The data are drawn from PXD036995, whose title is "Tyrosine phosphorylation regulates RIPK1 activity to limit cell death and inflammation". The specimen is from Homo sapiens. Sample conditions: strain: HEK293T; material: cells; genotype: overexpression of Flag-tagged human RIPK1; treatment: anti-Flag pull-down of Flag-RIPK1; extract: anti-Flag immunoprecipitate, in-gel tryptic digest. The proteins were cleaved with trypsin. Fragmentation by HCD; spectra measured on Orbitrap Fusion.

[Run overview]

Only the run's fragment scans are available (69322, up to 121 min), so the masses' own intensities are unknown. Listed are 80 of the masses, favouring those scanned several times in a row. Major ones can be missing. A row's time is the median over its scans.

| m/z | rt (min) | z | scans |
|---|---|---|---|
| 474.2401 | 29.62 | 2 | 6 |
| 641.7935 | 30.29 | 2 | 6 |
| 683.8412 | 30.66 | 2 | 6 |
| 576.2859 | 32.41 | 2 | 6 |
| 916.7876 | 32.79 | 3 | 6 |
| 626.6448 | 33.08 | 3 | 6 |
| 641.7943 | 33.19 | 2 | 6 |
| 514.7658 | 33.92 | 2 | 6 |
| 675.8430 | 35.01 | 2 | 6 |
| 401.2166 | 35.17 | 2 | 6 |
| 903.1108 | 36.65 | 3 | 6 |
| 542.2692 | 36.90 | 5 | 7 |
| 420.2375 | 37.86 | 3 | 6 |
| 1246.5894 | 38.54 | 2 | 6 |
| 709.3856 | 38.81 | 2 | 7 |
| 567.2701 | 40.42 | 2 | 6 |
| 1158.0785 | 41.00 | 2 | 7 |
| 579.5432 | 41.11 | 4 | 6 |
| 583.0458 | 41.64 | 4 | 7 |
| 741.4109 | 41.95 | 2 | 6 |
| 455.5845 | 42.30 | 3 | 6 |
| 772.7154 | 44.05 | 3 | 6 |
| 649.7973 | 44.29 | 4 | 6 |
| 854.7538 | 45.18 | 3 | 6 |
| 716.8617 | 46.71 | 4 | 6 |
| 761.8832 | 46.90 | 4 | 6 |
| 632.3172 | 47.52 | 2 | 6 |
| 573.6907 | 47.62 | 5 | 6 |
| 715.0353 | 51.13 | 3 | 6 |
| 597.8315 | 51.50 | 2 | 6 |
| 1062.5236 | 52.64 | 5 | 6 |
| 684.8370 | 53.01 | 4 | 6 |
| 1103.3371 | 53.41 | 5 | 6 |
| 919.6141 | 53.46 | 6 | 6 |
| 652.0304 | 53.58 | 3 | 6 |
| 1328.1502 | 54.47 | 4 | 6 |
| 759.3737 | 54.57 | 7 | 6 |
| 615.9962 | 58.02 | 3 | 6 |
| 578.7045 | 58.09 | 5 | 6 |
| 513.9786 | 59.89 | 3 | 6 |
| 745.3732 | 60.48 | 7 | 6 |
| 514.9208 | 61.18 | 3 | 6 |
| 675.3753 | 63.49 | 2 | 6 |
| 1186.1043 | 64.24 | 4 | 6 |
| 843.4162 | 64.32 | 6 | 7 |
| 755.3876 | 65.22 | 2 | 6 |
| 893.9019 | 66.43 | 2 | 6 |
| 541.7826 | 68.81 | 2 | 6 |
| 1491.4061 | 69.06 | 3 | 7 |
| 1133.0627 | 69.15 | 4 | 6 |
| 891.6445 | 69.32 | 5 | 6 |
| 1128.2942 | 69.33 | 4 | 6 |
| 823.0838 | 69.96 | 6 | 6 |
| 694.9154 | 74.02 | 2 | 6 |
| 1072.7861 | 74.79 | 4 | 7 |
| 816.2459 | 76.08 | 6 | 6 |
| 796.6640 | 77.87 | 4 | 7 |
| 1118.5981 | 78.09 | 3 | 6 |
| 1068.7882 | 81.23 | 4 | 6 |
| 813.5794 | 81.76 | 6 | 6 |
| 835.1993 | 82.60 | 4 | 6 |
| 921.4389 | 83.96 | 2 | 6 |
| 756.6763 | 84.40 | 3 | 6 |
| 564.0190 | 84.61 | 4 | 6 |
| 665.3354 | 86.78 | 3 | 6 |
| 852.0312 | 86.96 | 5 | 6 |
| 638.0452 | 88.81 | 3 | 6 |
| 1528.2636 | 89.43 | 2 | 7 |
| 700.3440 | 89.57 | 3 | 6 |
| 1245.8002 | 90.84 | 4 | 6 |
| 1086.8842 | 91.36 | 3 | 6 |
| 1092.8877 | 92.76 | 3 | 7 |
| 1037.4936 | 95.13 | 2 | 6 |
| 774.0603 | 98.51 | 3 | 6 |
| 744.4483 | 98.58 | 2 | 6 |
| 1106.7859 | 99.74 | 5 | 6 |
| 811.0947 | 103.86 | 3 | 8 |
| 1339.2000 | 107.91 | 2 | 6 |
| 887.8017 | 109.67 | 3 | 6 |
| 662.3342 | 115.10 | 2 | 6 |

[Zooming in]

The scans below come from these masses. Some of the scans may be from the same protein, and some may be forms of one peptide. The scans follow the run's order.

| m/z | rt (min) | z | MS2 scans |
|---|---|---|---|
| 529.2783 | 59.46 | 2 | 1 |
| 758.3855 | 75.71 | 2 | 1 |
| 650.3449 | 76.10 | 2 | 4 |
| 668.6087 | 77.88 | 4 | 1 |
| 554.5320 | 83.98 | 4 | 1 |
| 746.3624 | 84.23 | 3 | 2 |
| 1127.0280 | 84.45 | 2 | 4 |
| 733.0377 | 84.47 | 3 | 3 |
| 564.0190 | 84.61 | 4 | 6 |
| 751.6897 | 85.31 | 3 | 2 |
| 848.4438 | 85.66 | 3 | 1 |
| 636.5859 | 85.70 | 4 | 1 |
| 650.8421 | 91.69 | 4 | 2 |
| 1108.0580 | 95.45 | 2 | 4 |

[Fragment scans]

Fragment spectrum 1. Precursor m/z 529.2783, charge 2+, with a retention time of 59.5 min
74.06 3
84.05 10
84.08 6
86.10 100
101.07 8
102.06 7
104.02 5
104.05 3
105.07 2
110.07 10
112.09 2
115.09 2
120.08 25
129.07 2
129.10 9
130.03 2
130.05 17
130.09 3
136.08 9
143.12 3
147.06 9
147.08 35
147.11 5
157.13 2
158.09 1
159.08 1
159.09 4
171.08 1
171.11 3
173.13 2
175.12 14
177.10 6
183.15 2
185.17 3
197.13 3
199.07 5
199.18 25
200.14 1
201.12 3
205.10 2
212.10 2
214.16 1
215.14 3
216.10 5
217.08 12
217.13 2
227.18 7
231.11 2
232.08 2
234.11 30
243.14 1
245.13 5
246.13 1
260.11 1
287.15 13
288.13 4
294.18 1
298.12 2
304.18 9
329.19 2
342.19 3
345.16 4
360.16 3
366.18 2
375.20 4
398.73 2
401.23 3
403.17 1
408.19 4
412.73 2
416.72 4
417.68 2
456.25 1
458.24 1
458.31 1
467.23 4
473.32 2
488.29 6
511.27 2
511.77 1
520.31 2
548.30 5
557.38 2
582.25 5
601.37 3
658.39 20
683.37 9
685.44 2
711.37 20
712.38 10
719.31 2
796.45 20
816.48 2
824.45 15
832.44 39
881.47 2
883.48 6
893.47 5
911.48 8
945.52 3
What each peak is: [(147.08, "y1+"), (234.11, "y2+"), (304.18, "b2+"), (548.30, "b4+"), (711.37, "b5+"), (824.45, "b6+"), (412.73, "b6++"), (911.48, "b7+"), (456.25, "b7++"), (129.07, "y1-H2O+"), (130.05, "y1-NH3+"), (216.10, "y2-H2O+"), (217.08, "y2-NH3+"), (329.19, "y3-H2O+"), (287.15, "b2-NH3+"), (893.47, "b7-H2O+"), (520.31, "a4+"), (683.37, "a5+"), (796.45, "a6+"), (883.48, "a7+"), (173.13, "internal-LS-CO"), (201.12, "internal-LS"), (217.13, "internal-PF-CO"), (245.13, "internal-PF"), (408.19, "internal-PFY"), (84.05, "imm Q-NH3"), (86.10, "imm L/I"), (101.07, "imm Q"), (112.09, "imm R-NH3"), (120.08, "imm F"), (136.08, "imm Y")]
Suggested sequence: FRPFYLSQ
Confidence: 99%
Source protein: Receptor-interacting serine/threonine-protein kinase 1 (RIPK1, Q13546)

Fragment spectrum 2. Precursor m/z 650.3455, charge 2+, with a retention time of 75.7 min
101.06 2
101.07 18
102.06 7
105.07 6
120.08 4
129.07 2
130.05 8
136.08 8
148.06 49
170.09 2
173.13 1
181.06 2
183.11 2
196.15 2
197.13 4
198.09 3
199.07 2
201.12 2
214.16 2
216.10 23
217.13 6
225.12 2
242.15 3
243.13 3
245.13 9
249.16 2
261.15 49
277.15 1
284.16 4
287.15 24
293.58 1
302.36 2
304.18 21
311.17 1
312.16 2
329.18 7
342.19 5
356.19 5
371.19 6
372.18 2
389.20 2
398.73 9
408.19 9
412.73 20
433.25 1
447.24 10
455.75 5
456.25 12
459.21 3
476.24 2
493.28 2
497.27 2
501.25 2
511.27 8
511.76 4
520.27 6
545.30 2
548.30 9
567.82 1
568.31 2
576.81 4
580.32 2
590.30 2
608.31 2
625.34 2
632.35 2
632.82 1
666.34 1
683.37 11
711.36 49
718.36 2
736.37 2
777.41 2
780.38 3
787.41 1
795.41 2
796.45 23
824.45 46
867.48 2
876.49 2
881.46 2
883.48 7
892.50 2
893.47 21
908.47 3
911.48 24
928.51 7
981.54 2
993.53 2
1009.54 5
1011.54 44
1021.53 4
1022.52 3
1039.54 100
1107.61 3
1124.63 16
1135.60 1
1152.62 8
Compared with scan 1, this peptide measures about 242.13 Da heavier. Recurring here: scan 1's b2+, b4+, b5+, b6+, b6++, b7+ and b7++. Shifted by that mass: that scan's y1+ to 389.20 (y3+ here), y2+ to 476.24 (y4+ here).
What each peak is: [(148.06, "y1+"), (261.15, "y2+"), (389.20, "y3+"), (476.24, "y4+"), (304.18, "b2+"), (548.30, "b4+"), (711.36, "b5+"), (356.19, "b5++"), (824.45, "b6+"), (412.73, "b6++"), (911.48, "b7+"), (456.25, "b7++"), (1039.54, "b8+"), (520.27, "b8++"), (1152.62, "b9+"), (576.81, "b9++"), (130.05, "y1-H2O+"), (243.13, "y2-H2O+"), (371.19, "y3-H2O+"), (372.18, "y3-NH3+"), (459.21, "y4-NH3+"), (287.15, "b2-NH3+"), (893.47, "b7-H2O+"), (447.24, "b7-H2O++"), (1021.53, "b8-H2O+"), (1022.52, "b8-NH3+"), (511.27, "b8-H2O++"), (511.76, "b8-NH3++"), (1135.60, "b9-NH3+"), (567.82, "b9-H2O++"), (568.31, "b9-NH3++"), (683.37, "a5+"), (796.45, "a6+"), (1011.54, "a8+"), (1124.63, "a9+"), (173.13, "internal-LS-CO"), (183.11, "internal-LS-H2O"), (198.09, "internal-SQ-H2O"), (201.12, "internal-LS"), (214.16, "internal-QL-CO"), (216.10, "internal-SQ"), (217.13, "internal-PF-CO"), (242.15, "internal-QL"), (245.13, "internal-PF"), (249.16, "internal-YL-CO"), (277.15, "internal-YL"), (311.17, "internal-LSQ-H2O"), (329.18, "internal-LSQ"), (408.19, "internal-PFY"), (608.31, "internal-PFYLS"), (736.37, "internal-PFYLSQ"), (101.07, "imm Q"), (102.06, "imm E"), (120.08, "imm F"), (136.08, "imm Y")]
Suggested sequence: FRPFYLSQLE
Confidence: 98%
Source protein: Receptor-interacting serine/threonine-protein kinase 1 (RIPK1, Q13546)

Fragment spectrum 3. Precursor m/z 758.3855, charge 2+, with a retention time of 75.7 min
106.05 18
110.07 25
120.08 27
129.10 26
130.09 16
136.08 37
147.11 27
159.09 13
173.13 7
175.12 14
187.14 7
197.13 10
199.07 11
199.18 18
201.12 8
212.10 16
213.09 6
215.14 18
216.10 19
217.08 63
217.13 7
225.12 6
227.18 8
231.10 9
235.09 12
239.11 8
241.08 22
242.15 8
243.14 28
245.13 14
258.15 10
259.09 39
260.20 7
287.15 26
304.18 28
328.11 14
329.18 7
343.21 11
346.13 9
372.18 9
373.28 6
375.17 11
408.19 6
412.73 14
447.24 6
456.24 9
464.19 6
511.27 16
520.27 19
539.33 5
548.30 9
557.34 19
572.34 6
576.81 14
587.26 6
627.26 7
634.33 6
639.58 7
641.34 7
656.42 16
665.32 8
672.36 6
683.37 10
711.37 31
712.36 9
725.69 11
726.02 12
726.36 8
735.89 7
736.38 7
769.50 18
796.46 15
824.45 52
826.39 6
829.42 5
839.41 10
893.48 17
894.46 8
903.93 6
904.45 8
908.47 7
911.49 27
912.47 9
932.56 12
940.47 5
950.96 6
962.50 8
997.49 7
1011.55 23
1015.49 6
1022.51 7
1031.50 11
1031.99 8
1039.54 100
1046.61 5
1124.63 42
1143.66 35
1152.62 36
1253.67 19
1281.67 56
Relative to scan 2, the neutral mass is about 216.08 Da heavier. Recurring here: scan 2's b6+, b6++, b7+, b7++, b8+, b8++, b9+ and b9++.
What each peak is: [(106.05, "y1+"), (235.09, "y2+"), (304.18, "b2+"), (548.30, "b4+"), (711.37, "b5+"), (824.45, "b6+"), (412.73, "b6++"), (911.49, "b7+"), (456.24, "b7++"), (1039.54, "b8+"), (520.27, "b8++"), (1152.62, "b9+"), (576.81, "b9++"), (1281.67, "b10+"), (641.34, "b10++"), (217.08, "y2-H2O+"), (346.13, "y3-H2O+"), (587.26, "y5-H2O+"), (287.15, "b2-NH3+"), (893.48, "b7-H2O+"), (894.46, "b7-NH3+"), (447.24, "b7-H2O++"), (1022.51, "b8-NH3+"), (511.27, "b8-H2O++"), (683.37, "a5+"), (1011.55, "a8+"), (1124.63, "a9+"), (1253.67, "a10+"), (173.13, "internal-LS-CO"), (201.12, "internal-LS"), (215.14, "internal-LE-CO"), (216.10, "internal-SQ"), (217.13, "internal-PF-CO"), (225.12, "internal-LE-H2O"), (231.10, "internal-EE-CO"), (241.08, "internal-EE-H2O"), (242.15, "internal-QL"), (243.14, "internal-LE"), (245.13, "internal-PF"), (259.09, "internal-EE"), (329.18, "internal-LSQ"), (372.18, "internal-LEE"), (408.19, "internal-PFY"), (120.08, "imm F"), (136.08, "imm Y")]
Suggested sequence: FRPFYLSQLEES
Confidence: 99%
Source protein: Receptor-interacting serine/threonine-protein kinase 1 (RIPK1, Q13546)

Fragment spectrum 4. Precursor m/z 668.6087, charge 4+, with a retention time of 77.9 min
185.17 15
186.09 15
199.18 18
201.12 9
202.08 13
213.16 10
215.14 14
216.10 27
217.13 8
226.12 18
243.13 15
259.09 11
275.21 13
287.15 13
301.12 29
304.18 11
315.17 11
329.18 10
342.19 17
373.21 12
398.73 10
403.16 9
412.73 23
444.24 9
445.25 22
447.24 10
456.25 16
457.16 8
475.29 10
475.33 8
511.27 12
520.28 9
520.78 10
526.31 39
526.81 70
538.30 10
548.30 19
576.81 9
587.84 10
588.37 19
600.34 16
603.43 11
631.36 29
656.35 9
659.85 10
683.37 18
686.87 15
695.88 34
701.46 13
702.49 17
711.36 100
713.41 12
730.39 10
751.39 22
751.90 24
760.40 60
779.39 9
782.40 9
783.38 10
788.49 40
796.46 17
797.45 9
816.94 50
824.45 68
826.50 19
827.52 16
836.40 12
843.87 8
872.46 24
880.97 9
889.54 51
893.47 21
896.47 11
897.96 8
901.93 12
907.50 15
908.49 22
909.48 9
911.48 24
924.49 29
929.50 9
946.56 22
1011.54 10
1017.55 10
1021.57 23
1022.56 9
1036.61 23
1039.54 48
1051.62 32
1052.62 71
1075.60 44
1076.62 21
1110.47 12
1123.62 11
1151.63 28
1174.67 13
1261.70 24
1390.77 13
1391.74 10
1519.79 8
Against scan 3, the neutral mass is about 1155.65 Da heavier. Recurring here: that scan's b5+, b6+, b6++, b7+, b7++, b8+, b8++ and b9++. Moved by the same mass: that scan's y1+ to 1261.70 (y11+ here), y2+ to 1390.77 (y12+ here).
What each peak is: [(275.21, "y2+"), (475.33, "y4+"), (603.43, "y5+"), (702.49, "y6+"), (946.56, "y8+"), (1075.60, "y9+"), (538.30, "y9++"), (1174.67, "y10+"), (587.84, "y10++"), (1261.70, "y11+"), (631.36, "y11++"), (1390.77, "y12+"), (695.88, "y12++"), (1519.79, "y13+"), (760.40, "y13++"), (816.94, "y14++"), (880.97, "y15++"), (924.49, "y16++"), (304.18, "b2+"), (548.30, "b4+"), (711.36, "b5+"), (824.45, "b6+"), (412.73, "b6++"), (911.48, "b7+"), (456.25, "b7++"), (1039.54, "b8+"), (520.28, "b8++"), (576.81, "b9++"), (686.87, "y12-H2O++"), (751.39, "y13-H2O++"), (751.90, "y13-NH3++"), (872.46, "y15-NH3++"), (287.15, "b2-NH3+"), (893.47, "b7-H2O+"), (447.24, "b7-H2O++"), (511.27, "b8-H2O++"), (683.37, "a5+"), (796.46, "a6+"), (201.12, "internal-LS"), (215.14, "internal-LE-CO"), (216.10, "internal-SQ"), (243.13, "internal-LE"), (259.09, "internal-EE"), (329.18, "internal-LSQ"), (520.78, "b8++ iso1")]
Suggested sequence: FRPFYLSQLEESVEEDVKSLKK
Confidence: 99%
Source protein: Receptor-interacting serine/threonine-protein kinase 1 (RIPK1, Q13546)

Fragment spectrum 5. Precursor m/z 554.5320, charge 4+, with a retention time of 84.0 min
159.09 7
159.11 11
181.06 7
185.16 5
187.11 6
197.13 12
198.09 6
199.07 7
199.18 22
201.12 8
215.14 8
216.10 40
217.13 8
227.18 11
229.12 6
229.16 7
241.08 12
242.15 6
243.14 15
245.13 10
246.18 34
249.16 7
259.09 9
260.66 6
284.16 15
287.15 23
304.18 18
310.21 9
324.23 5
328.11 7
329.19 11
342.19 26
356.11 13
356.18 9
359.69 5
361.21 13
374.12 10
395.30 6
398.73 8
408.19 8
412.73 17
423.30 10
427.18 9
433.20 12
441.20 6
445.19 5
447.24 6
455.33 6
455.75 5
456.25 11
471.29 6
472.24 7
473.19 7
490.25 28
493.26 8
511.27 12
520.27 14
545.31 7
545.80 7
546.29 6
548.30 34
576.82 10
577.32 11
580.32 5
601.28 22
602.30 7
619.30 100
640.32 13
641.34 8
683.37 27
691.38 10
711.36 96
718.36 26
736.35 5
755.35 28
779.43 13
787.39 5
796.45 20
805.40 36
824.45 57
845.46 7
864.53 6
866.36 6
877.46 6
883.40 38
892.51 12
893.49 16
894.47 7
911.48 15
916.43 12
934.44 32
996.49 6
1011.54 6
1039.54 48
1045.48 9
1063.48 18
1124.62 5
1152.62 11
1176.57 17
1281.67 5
Against scan 4, the neutral mass is about 456.31 Da lighter. The peaks in common include that scan's b5+, b6+, b6++, b7+, b7++, b8+, b8++ and b9++. Moved by the same mass, divided by the ion's charge: scan 4's y6+ to 246.18 (y2+ here), y8+ to 490.25 (y4+ here), y9+ to 619.30 (y5+ here), y10+ to 718.36 (y6+ here), y10++ to 359.69 (y6++ here).
What each peak is: [(246.18, "y2+"), (361.21, "y3+"), (490.25, "y4+"), (619.30, "y5+"), (718.36, "y6+"), (359.69, "y6++"), (805.40, "y7+"), (934.44, "y8+"), (1063.48, "y9+"), (1176.57, "y10+"), (304.18, "b2+"), (548.30, "b4+"), (711.36, "b5+"), (356.18, "b5++"), (824.45, "b6+"), (412.73, "b6++"), (911.48, "b7+"), (456.25, "b7++"), (1039.54, "b8+"), (520.27, "b8++"), (1152.62, "b9+"), (576.82, "b9++"), (1281.67, "b10+"), (641.34, "b10++"), (229.16, "y2-NH3+"), (472.24, "y4-H2O+"), (601.28, "y5-H2O+"), (787.39, "y7-H2O+"), (916.43, "y8-H2O+"), (1045.48, "y9-H2O+"), (287.15, "b2-NH3+"), (447.24, "b7-H2O++"), (511.27, "b8-H2O++"), (683.37, "a5+"), (796.45, "a6+"), (1011.54, "a8+"), (1124.62, "a9+"), (159.11, "internal-SV-CO"), (187.11, "internal-SV"), (198.09, "internal-SQ-H2O"), (201.12, "internal-LS"), (215.14, "internal-LE-CO"), (216.10, "internal-SQ"), (217.13, "internal-PF-CO"), (229.12, "internal-VE"), (241.08, "internal-EE-H2O"), (242.15, "internal-QL"), (243.14, "internal-LE"), (245.13, "internal-PF"), (259.09, "internal-EE"), (329.19, "internal-LSQ"), (356.11, "internal-EED-H2O"), (374.12, "internal-EED"), (408.19, "internal-PFY"), (445.19, "internal-EESV"), (473.19, "internal-VEED"), (577.32, "b9++ iso1")]
Suggested sequence: FRPFYLSQLEESVEEDVK
Confidence: 99%
Source protein: Receptor-interacting serine/threonine-protein kinase 1 (RIPK1, Q13546)
Looks chimeric with: LLQDFFNGR/2 at m/z 555.30, with b2+ 227.18, y4+ 493.26, y5+ 640.32, y6+ 755.35, y7+ 883.40, y8+ 996.49

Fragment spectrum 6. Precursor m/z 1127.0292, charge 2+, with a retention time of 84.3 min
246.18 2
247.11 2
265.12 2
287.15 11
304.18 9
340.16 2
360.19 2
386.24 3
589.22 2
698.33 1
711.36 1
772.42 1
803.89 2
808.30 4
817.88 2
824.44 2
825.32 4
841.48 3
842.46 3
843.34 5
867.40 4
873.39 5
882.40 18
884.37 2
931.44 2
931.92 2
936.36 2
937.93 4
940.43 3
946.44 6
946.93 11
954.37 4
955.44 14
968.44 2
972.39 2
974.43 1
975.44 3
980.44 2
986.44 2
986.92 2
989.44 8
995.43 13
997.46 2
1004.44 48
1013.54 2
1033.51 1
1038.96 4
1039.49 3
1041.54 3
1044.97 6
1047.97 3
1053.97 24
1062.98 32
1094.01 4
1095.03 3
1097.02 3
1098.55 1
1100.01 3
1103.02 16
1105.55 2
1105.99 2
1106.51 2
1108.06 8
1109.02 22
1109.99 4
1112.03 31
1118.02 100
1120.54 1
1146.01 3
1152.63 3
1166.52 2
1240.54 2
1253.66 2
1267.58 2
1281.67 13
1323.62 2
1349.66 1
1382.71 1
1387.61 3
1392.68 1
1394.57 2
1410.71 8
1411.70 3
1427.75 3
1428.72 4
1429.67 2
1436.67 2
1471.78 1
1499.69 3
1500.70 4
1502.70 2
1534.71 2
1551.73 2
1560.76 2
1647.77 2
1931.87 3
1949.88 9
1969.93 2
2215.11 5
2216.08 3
Relative to scan 5, the neutral mass is about 37.94 Da heavier. The peaks in common include scan 5's b2+, b5+, b9+, b10+ and y2+. Moved by the same mass: scan 5's y7+ to 843.34, y8+ to 972.39.
What each peak is: [(246.18, "y2+"), (843.34, "y7+"), (972.39, "y8+"), (1949.88, "y16+"), (975.44, "y16++"), (304.18, "b2+"), (711.36, "b5+"), (1152.63, "b9+"), (1281.67, "b10+"), (1410.71, "b11+"), (882.40, "b14++"), (946.93, "b15++"), (1004.44, "b16++"), (1053.97, "b17++"), (954.37, "y8-H2O+"), (1931.87, "y16-H2O+"), (287.15, "b2-NH3+"), (873.39, "b14-H2O++"), (937.93, "b15-H2O++"), (995.43, "b16-H2O++"), (1044.97, "b17-H2O++"), (1382.71, "a11+"), (1118.02, "prec-H2O++")]
Suggested sequence: FRPFYLSQLEESVEEDVK with a calcium ion in place of two protons (+37.947 Da) (unlocalised)
Confidence: 90%
Source protein: Receptor-interacting serine/threonine-protein kinase 1 (RIPK1, Q13546)

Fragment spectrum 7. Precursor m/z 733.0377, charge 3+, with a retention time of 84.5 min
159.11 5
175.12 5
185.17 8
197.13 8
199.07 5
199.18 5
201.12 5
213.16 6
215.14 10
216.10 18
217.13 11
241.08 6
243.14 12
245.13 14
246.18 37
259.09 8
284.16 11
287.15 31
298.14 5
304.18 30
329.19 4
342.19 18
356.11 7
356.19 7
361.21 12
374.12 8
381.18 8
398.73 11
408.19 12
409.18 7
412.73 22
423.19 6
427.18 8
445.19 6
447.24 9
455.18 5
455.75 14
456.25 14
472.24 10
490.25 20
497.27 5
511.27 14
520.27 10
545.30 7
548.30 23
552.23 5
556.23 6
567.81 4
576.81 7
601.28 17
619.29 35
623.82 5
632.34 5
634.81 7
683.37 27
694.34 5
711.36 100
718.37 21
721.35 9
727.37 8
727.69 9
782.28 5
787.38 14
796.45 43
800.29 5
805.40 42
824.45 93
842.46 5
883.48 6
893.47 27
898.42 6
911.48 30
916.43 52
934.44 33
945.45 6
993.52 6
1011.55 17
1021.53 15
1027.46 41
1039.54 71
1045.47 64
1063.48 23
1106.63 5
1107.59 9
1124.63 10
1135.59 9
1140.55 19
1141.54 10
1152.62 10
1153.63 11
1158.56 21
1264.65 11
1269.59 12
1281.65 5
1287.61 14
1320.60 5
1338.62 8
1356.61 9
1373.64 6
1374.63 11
Against scan 5, the neutral mass is about 18.01 Da lighter. Shared peaks include that scan's b9++, b10+, y2+, y3+, y4+, y5+, y6+ and y7+. Moved by the same mass: that scan's y8+ to 916.43, y9+ to 1045.47, y10+ to 1158.56.
What each peak is: [(246.18, "y2+"), (361.21, "y3+"), (490.25, "y4+"), (619.29, "y5+"), (718.37, "y6+"), (805.40, "y7+"), (916.43, "y8+"), (1045.47, "y9+"), (1158.56, "y10+"), (1373.64, "y12+"), (304.18, "b2+"), (548.30, "b4+"), (711.36, "b5+"), (356.19, "b5++"), (824.45, "b6+"), (412.73, "b6++"), (911.48, "b7+"), (456.25, "b7++"), (1039.54, "b8+"), (520.27, "b8++"), (1152.62, "b9+"), (576.81, "b9++"), (1281.65, "b10+"), (472.24, "y4-H2O+"), (601.28, "y5-H2O+"), (787.38, "y7-H2O+"), (898.42, "y8-H2O+"), (1027.46, "y9-H2O+"), (1140.55, "y10-H2O+"), (1141.54, "y10-NH3+"), (1269.59, "y11-NH3+"), (634.81, "y11-H2O++"), (1356.61, "y12-NH3+"), (287.15, "b2-NH3+"), (694.34, "b5-NH3+"), (893.47, "b7-H2O+"), (447.24, "b7-H2O++"), (1021.53, "b8-H2O+"), (511.27, "b8-H2O++"), (1135.59, "b9-NH3+"), (567.81, "b9-H2O++"), (1264.65, "b10-NH3+"), (632.34, "b10-H2O++"), (683.37, "a5+"), (796.45, "a6+"), (883.48, "a7+"), (1124.63, "a9+"), (199.07, "internal-E(-h2o)S"), (201.12, "internal-LS"), (215.14, "internal-LE-CO"), (216.10, "internal-SQ"), (217.13, "internal-PF-CO"), (241.08, "internal-EE(-h2o)"), (243.14, "internal-LE"), (245.13, "internal-PF"), (259.09, "internal-EE"), (298.14, "internal-E(-h2o)SV"), (329.19, "internal-LSQ"), (356.11, "internal-EED-H2O"), (374.12, "internal-EED"), (408.19, "internal-PFY"), (427.18, "internal-EE(-h2o)SV"), (445.19, "internal-SVEE"), (1153.63, "b9+ iso1")]
Suggested sequence: FRPFYLSQLEE(-h2o)SVEEDVK
Confidence: 55%
Also possible: FRPFYLSQLEES(-h2o)VEEDVK - 20%; FRPFYLSQLE(-h2o)ESVEEDVK - 15%
The doubt is over which residue is modified.
Source protein: Receptor-interacting serine/threonine-protein kinase 1 (RIPK1, Q13546)

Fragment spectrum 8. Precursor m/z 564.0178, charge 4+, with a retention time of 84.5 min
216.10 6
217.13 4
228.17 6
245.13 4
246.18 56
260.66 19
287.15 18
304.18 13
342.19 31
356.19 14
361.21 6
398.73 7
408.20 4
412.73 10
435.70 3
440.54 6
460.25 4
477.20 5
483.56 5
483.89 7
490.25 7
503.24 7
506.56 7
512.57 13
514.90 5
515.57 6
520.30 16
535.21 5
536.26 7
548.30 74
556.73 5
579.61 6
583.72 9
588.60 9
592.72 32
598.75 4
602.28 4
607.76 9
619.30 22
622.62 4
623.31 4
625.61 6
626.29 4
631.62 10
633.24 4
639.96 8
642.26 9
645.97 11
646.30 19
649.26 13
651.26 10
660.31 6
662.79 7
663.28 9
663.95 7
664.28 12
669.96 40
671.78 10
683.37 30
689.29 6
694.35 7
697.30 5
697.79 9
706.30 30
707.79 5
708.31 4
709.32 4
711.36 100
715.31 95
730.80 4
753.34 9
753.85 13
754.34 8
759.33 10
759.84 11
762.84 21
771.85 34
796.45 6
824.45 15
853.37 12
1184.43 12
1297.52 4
The same neutral mass as scan 6, in a different charge state and at about the same time. A modification may sit on another residue here, which would move the fragments between the two sites. Recurring here: that scan's b2+, b5+ and y2+.
What each peak is: [(246.18, "y2+"), (361.21, "y3+"), (490.25, "y4+"), (619.30, "y5+"), (607.76, "y10++"), (671.78, "y11++"), (715.31, "y12++"), (771.85, "y13++"), (853.37, "y14++"), (304.18, "b2+"), (548.30, "b4+"), (711.36, "b5+"), (356.19, "b5++"), (824.45, "b6+"), (412.73, "b6++"), (660.31, "b10++"), (228.17, "y2-H2O+"), (598.75, "y10-H2O++"), (662.79, "y11-H2O++"), (663.28, "y11-NH3++"), (706.30, "y12-H2O++"), (762.84, "y13-H2O++"), (287.15, "b2-NH3+"), (520.30, "a4+"), (683.37, "a5+"), (796.45, "a6+"), (216.10, "internal-SQ"), (217.13, "internal-PF-CO"), (245.13, "internal-PF")]
Suggested sequence: FRPFYLSQLEESVEEDVK with a calcium ion in place of two protons (+37.947 Da) (unlocalised)
Confidence: 90%
Source protein: Receptor-interacting serine/threonine-protein kinase 1 (RIPK1, Q13546)

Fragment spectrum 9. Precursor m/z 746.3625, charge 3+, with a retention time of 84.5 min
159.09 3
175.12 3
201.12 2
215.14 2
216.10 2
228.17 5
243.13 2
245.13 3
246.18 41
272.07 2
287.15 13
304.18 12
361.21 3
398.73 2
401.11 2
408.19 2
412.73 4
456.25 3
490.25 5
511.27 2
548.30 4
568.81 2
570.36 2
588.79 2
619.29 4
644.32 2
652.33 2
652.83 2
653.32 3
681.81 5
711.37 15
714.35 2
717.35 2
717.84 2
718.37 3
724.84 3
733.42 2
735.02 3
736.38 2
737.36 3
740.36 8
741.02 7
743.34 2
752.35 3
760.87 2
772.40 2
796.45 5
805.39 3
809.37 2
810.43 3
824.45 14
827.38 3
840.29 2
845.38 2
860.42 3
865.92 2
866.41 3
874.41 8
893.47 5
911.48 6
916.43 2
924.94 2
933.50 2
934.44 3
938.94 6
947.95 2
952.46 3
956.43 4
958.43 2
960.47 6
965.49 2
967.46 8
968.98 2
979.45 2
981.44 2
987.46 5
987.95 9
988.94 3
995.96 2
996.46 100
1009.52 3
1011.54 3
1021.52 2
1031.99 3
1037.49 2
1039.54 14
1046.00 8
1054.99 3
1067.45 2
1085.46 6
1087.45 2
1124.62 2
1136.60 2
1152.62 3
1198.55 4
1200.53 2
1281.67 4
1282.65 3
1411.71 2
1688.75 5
Relative to scan 5, this peptide measures about 21.97 Da heavier. Shared peaks include scan 5's b9+, b10+, y2+, y3+, y4+, y5+, y6+ and y7+. Moved by the same mass: that scan's y8+ to 956.43, y9+ to 1085.46, y10+ to 1198.55.
What each peak is: [(246.18, "y2+"), (361.21, "y3+"), (490.25, "y4+"), (619.29, "y5+"), (718.37, "y6+"), (805.39, "y7+"), (956.43, "y8+"), (1085.46, "y9+"), (1198.55, "y10+"), (967.46, "y16++"), (304.18, "b2+"), (548.30, "b4+"), (711.37, "b5+"), (824.45, "b6+"), (412.73, "b6++"), (911.48, "b7+"), (456.25, "b7++"), (1039.54, "b8+"), (1152.62, "b9+"), (1281.67, "b10+"), (874.41, "b14++"), (938.94, "b15++"), (996.46, "b16++"), (1046.00, "b17++"), (228.17, "y2-H2O+"), (1067.45, "y9-H2O+"), (287.15, "b2-NH3+"), (893.47, "b7-H2O+"), (1021.52, "b8-H2O+"), (511.27, "b8-H2O++"), (865.92, "b14-NH3++"), (987.46, "b16-H2O++"), (987.95, "b16-NH3++"), (1037.49, "b17-NH3++"), (796.45, "a6+"), (1011.54, "a8+"), (740.36, "prec-H2O+++"), (201.12, "internal-LS"), (215.14, "internal-LE-CO"), (216.10, "internal-SQ"), (243.13, "internal-LE"), (245.13, "internal-PF"), (408.19, "internal-PFY")]
Suggested sequence: FRPFYLSQLEESVEEDVK, carrying a sodium ion in place of a proton (+21.982 Da) at an undetermined site
Confidence: 90%
Source protein: Receptor-interacting serine/threonine-protein kinase 1 (RIPK1, Q13546)

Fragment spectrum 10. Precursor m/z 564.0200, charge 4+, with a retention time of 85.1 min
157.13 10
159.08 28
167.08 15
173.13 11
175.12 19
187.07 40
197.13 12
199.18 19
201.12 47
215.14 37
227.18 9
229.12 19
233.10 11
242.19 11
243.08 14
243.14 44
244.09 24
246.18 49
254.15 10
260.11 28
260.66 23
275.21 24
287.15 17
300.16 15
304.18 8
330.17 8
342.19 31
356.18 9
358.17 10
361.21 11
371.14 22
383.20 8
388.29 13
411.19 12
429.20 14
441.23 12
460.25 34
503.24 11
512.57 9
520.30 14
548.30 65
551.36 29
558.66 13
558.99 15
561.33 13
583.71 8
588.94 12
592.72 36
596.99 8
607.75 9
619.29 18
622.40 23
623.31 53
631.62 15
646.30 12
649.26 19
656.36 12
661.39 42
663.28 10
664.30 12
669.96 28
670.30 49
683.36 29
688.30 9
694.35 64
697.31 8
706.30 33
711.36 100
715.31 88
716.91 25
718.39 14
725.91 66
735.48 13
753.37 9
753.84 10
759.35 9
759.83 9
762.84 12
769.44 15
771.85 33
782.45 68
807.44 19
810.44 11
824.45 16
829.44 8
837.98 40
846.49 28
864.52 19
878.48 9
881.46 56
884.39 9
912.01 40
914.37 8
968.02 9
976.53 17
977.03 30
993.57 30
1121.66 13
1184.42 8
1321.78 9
What each peak is: [(246.18, "y2+"), (361.21, "y3+"), (619.29, "y5+"), (715.31, "y12++"), (771.85, "y13++"), (304.18, "b2+"), (548.30, "b4+"), (711.36, "b5+"), (356.18, "b5++"), (824.45, "b6+"), (663.28, "y11-NH3++"), (706.30, "y12-H2O++"), (762.84, "y13-H2O++"), (287.15, "b2-NH3+"), (759.35, "b12-H2O++"), (759.83, "b12-NH3++"), (520.30, "a4+")]
Suggested sequence: FRPFYLSQLEESVEEDVK with a potassium ion in place of a proton (+37.956 Da) (unlocalised)
Confidence: 40%
Source protein: Receptor-interacting serine/threonine-protein kinase 1 (RIPK1, Q13546), if the peptide is right

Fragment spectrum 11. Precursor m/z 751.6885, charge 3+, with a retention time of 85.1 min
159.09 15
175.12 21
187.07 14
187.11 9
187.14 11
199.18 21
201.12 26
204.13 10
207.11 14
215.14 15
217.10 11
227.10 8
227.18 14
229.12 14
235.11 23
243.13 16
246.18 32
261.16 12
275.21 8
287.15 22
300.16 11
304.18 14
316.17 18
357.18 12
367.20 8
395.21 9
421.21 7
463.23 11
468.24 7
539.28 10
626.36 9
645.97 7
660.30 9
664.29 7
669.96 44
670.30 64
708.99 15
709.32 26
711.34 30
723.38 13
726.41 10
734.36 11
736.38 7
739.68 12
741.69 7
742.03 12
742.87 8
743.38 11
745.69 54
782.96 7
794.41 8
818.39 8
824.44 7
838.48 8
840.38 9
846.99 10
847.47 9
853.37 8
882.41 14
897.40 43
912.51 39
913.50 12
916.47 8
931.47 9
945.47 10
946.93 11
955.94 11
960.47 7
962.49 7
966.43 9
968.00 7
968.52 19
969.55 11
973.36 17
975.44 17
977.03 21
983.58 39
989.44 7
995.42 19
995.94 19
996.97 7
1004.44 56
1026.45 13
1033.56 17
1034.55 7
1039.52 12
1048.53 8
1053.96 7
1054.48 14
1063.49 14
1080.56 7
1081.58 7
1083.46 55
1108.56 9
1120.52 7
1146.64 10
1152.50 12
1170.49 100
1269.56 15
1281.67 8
The same neutral mass as scan 6, in a different charge state. A modification may sit on another residue here, which would move the fragments between the two sites. Recurring here: scan 6's b2+, b14++, b15++, b16++, b17++, y2+ and y16++.
What each peak is: [(246.18, "y2+"), (853.37, "y14++"), (975.44, "y16++"), (304.18, "b2+"), (824.44, "b6+"), (1039.52, "b8+"), (660.30, "b10++"), (882.41, "b14++"), (946.93, "b15++"), (1004.44, "b16++"), (1053.96, "b17++"), (966.43, "y16-H2O++"), (287.15, "b2-NH3+"), (995.42, "b16-H2O++"), (995.94, "b16-NH3++"), (745.69, "prec-H2O+++")]
Suggested sequence: FRPFYLSQLEESVEEDVK + a calcium ion in place of two protons (+37.947 Da) (site open)
Confidence: 90%
Source protein: Receptor-interacting serine/threonine-protein kinase 1 (RIPK1, Q13546)

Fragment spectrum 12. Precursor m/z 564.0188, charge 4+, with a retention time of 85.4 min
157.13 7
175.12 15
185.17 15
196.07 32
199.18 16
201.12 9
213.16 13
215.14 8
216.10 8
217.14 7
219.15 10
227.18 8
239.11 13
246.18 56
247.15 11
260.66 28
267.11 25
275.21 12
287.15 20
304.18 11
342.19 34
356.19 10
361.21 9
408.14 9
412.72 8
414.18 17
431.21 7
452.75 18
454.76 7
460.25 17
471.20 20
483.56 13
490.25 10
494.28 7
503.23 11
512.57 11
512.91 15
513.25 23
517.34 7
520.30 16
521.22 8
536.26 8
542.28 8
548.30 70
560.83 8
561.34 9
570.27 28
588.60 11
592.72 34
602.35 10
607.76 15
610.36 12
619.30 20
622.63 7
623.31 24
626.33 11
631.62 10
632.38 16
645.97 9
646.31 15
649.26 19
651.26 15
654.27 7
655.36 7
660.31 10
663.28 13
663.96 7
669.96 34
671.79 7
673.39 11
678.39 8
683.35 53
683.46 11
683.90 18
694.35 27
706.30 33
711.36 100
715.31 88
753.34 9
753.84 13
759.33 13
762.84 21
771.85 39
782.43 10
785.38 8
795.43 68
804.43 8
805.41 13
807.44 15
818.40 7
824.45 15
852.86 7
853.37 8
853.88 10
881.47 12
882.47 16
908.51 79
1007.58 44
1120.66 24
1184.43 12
The same neutral mass as scan 6, at another charge. A modification may sit on another residue here, which would move the fragments between the two sites. The peaks in common include scan 6's b2+, b5+ and y2+.
What each peak is: [(246.18, "y2+"), (361.21, "y3+"), (490.25, "y4+"), (619.30, "y5+"), (607.76, "y10++"), (671.79, "y11++"), (715.31, "y12++"), (771.85, "y13++"), (304.18, "b2+"), (548.30, "b4+"), (711.36, "b5+"), (356.19, "b5++"), (824.45, "b6+"), (412.72, "b6++"), (660.31, "b10++"), (663.28, "y11-NH3++"), (706.30, "y12-H2O++"), (762.84, "y13-H2O++"), (287.15, "b2-NH3+"), (759.33, "b12-H2O++"), (520.30, "a4+")]
Suggested sequence: FRPFYLSQLEESVEEDVK and a calcium ion in place of two protons (+37.947 Da), position not fixed by the fragments
Confidence: 90%
Source protein: Receptor-interacting serine/threonine-protein kinase 1 (RIPK1, Q13546)

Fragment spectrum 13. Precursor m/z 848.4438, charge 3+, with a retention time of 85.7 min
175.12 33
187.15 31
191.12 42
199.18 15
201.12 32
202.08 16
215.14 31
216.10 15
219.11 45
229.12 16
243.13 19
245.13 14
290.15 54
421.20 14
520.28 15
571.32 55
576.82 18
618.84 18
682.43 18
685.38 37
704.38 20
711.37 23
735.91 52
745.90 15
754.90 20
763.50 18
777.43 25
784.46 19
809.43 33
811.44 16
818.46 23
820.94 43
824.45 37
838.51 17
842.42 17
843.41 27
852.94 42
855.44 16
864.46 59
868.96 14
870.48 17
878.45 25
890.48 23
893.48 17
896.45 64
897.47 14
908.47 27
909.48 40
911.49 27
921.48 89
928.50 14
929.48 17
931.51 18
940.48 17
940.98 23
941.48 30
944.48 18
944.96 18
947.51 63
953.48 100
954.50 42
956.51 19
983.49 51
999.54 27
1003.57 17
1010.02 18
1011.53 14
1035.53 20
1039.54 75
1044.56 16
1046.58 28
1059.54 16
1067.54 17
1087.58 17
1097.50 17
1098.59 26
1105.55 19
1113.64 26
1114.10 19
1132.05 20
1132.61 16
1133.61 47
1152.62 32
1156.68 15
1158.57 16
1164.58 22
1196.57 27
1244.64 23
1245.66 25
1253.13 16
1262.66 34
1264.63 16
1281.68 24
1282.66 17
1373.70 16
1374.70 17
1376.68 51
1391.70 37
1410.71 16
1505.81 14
Against scan 4, the neutral mass is about 128.10 Da lighter. The peaks in common include that scan's b5+, b6+, b7+, b8+, b8++ and b9++. Moved by the same mass: scan 4's y8+ to 818.46 (y7+ here), y9+ to 947.51 (y8+ here), y10+ to 1046.58 (y9+ here), y11+ to 1133.61 (y10+ here), y12+ to 1262.66 (y11+ here).
What each peak is: [(818.46, "y7+"), (947.51, "y8+"), (1046.58, "y9+"), (1133.61, "y10+"), (1262.66, "y11+"), (1391.70, "y12+"), (711.37, "b5+"), (824.45, "b6+"), (911.49, "b7+"), (1039.54, "b8+"), (520.28, "b8++"), (1152.62, "b9+"), (576.82, "b9++"), (1281.68, "b10+"), (1410.71, "b11+"), (1244.64, "y11-H2O+"), (1373.70, "y12-H2O+"), (908.47, "y16-NH3++"), (893.48, "b7-H2O+"), (1264.63, "b10-NH3+"), (1374.70, "y12-H2O+ iso1")]
Suggested sequence: FRPFYLSQLEESVEEDVKSLK
Confidence: 99%
Source protein: Receptor-interacting serine/threonine-protein kinase 1 (RIPK1, Q13546)
Looks chimeric with: AFAMIIDKLEEDINSSM(ox)TNSTAASRPPVTLR/4 at m/z 849.43, with y1+ 175.12, b2+ 219.11, b3+ 290.15, b4+ 421.20, y6+ 682.43, b8+ 890.48, b9+ 1003.57, b10+ 1132.61, b12+ 1376.68

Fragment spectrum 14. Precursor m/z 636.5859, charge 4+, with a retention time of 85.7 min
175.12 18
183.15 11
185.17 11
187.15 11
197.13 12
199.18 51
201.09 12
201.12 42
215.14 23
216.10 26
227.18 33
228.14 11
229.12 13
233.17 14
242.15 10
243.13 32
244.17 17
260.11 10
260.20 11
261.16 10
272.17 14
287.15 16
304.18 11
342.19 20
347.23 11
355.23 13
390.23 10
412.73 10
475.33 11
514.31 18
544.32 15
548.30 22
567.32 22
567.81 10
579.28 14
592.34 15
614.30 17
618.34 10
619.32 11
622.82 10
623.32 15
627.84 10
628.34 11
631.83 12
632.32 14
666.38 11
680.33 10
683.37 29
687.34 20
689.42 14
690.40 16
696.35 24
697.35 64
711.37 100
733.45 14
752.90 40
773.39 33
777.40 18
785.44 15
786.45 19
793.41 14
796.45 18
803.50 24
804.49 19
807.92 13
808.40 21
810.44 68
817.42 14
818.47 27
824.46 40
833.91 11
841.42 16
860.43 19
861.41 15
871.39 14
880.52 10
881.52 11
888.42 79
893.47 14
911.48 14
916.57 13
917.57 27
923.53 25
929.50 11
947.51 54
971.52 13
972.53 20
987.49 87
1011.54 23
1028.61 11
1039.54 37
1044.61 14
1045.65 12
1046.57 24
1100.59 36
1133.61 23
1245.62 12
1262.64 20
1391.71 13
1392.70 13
Same neutral mass as scan 13, at another charge and at about the same time. Shared peaks include scan 13's b7+, b8+, y7+, y8+, y9+, y10+, y11+ and y12+.
What each peak is: [(260.20, "y2+"), (347.23, "y3+"), (475.33, "y4+"), (689.42, "y6+"), (818.47, "y7+"), (947.51, "y8+"), (1046.57, "y9+"), (1133.61, "y10+"), (567.32, "y10++"), (1262.64, "y11+"), (631.83, "y11++"), (1391.71, "y12+"), (696.35, "y12++"), (752.90, "y13++"), (860.43, "y15++"), (304.18, "b2+"), (548.30, "b4+"), (711.37, "b5+"), (824.46, "b6+"), (412.73, "b6++"), (911.48, "b7+"), (1039.54, "b8+"), (929.50, "y8-H2O+"), (1245.62, "y11-NH3+"), (622.82, "y11-H2O++"), (623.32, "y11-NH3++"), (687.34, "y12-H2O++"), (807.92, "y14-H2O++"), (808.40, "y14-NH3++"), (287.15, "b2-NH3+"), (893.47, "b7-H2O+"), (567.81, "b9-H2O++"), (1392.70, "b11-H2O+"), (697.35, "b11-NH3++"), (683.37, "a5+"), (1011.54, "a8+"), (632.32, "prec-NH3++++")]
Suggested sequence: FRPFYLSQLEESVEEDVKSLK
Confidence: 99%
Source protein: Receptor-interacting serine/threonine-protein kinase 1 (RIPK1, Q13546)
Looks chimeric with: DLKPENILVDNDFHIK/3 at m/z 637.34, with b2+ 229.12, b7+ 810.44, y7+ 888.42, b8+ 923.53, y8+ 987.49

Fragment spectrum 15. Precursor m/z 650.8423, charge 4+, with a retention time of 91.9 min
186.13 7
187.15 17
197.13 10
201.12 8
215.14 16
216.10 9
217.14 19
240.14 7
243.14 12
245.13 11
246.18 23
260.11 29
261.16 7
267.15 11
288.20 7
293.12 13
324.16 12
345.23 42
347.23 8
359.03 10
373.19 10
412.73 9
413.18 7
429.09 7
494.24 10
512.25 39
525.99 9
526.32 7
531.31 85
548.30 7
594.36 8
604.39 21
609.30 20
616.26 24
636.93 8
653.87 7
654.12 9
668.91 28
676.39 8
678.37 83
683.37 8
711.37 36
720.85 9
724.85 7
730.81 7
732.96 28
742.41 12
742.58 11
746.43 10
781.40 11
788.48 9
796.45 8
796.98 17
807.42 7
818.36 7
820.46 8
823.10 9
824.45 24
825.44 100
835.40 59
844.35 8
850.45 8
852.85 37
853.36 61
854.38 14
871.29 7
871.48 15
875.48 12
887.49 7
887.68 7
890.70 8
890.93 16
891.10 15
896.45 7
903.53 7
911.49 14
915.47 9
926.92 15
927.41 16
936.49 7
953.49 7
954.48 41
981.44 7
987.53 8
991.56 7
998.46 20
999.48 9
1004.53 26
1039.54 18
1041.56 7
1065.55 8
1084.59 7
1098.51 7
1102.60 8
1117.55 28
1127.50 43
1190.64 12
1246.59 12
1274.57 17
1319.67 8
What each peak is: [(347.23, "y3+"), (746.43, "y6+"), (875.48, "y7+"), (1004.53, "y8+"), (1190.64, "y10+"), (1319.67, "y11+"), (724.85, "y12++"), (781.40, "y13++"), (548.30, "b4+"), (711.37, "b5+"), (824.45, "b6+"), (412.73, "b6++"), (911.49, "b7+"), (1039.54, "b8+"), (936.49, "y16-H2O++"), (807.42, "b6-NH3+"), (683.37, "a5+"), (796.45, "a6+")]
Suggested sequence: FRPFYLSQLEESVEEDVK(cam)SLK
Confidence: 35%
Source protein: Receptor-interacting serine/threonine-protein kinase 1 (RIPK1, Q13546), if the peptide is right

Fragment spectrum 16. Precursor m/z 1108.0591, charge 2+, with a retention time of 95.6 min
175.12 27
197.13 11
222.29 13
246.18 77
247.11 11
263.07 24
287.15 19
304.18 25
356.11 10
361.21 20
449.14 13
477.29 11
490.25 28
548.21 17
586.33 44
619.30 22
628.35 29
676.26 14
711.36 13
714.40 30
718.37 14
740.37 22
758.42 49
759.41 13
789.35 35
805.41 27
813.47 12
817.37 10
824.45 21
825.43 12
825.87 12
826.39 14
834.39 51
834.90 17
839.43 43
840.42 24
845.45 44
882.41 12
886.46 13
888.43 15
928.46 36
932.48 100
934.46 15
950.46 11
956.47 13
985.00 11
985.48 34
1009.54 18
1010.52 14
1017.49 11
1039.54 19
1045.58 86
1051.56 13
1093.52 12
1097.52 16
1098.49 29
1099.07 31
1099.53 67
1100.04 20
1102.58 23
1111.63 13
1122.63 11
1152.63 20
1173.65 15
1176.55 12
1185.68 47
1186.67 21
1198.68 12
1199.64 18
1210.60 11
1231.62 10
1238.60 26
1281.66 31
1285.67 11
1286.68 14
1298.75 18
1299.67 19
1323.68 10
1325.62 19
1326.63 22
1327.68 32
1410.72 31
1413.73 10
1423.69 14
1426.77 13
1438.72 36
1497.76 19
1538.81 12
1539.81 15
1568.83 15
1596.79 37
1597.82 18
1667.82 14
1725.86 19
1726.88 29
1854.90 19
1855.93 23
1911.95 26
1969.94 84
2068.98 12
The same neutral mass as scan 5, at another charge, but 12 min later. The peaks in common include that scan's b10+, y2+, y3+, y4+, y5+, y6+, y7+ and y10+.
What each peak is: [(246.18, "y2+"), (361.21, "y3+"), (490.25, "y4+"), (619.30, "y5+"), (718.37, "y6+"), (805.41, "y7+"), (1176.55, "y10+"), (1667.82, "y14+"), (1911.95, "y16+"), (956.47, "y16++"), (304.18, "b2+"), (711.36, "b5+"), (824.45, "b6+"), (1039.54, "b8+"), (1152.63, "b9+"), (1281.66, "b10+"), (1410.72, "b11+"), (1497.76, "b12+"), (1596.79, "b13+"), (1725.86, "b14+"), (1854.90, "b15+"), (1969.94, "b16+"), (985.48, "b16++"), (2068.98, "b17+"), (825.87, "y14-NH3++"), (287.15, "b2-NH3+"), (740.37, "b12-H2O++"), (1099.07, "prec-H2O++"), (1099.53, "prec-NH3++"), (1726.88, "b14+ iso1")]
Suggested sequence: FRPFYLSQLEESVEEDVK
Confidence: 99%
Source protein: Receptor-interacting serine/threonine-protein kinase 1 (RIPK1, Q13546)

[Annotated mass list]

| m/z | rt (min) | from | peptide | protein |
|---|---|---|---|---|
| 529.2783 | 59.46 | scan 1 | FRPFYLSQ | RIPK1 |
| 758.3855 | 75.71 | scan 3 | FRPFYLSQLEES | RIPK1 |
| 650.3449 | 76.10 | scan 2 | FRPFYLSQLE | RIPK1 |
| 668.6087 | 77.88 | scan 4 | FRPFYLSQLEESVEEDVKSLKK | RIPK1 |
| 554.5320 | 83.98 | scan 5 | FRPFYLSQLEESVEEDVK | RIPK1 |
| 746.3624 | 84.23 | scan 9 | FRPFYLSQLEESVEEDVK with a sodium ion in place of a proton (+21.982 Da) (unlocalised) | RIPK1 |
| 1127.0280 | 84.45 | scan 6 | FRPFYLSQLEESVEEDVK plus a calcium ion in place of two protons (+37.947 Da), site not determined | RIPK1 |
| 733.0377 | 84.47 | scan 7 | FRPFYLSQLEE(-h2o)SVEEDVK (site uncertain) | RIPK1 |
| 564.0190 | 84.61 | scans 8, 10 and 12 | FRPFYLSQLEESVEEDVK, carrying a calcium ion in place of two protons (+37.947 Da) at an undetermined site | RIPK1 |
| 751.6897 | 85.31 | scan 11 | FRPFYLSQLEESVEEDVK with a calcium ion in place of two protons (+37.947 Da) (unlocalised) | RIPK1 |
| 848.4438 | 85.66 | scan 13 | FRPFYLSQLEESVEEDVKSLK | RIPK1 |
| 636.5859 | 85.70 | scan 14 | FRPFYLSQLEESVEEDVKSLK | RIPK1 |
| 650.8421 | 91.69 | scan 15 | FRPFYLSQLEESVEEDVK(cam)SLK (only a guess) | RIPK1, if the peptide is right |
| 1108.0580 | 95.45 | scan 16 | FRPFYLSQLEESVEEDVK | RIPK1 |

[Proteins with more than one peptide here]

- Scans 1, 2, 3, 4, 5, 6, 7, 8, 9, 11, 12, 13, 14 and 16: 6 peptides of Receptor-interacting serine/threonine-protein kinase 1 (RIPK1, Q13546). These scans cover residues 285-306 of its 671 residues. Scans 10 and 15 may belong here too.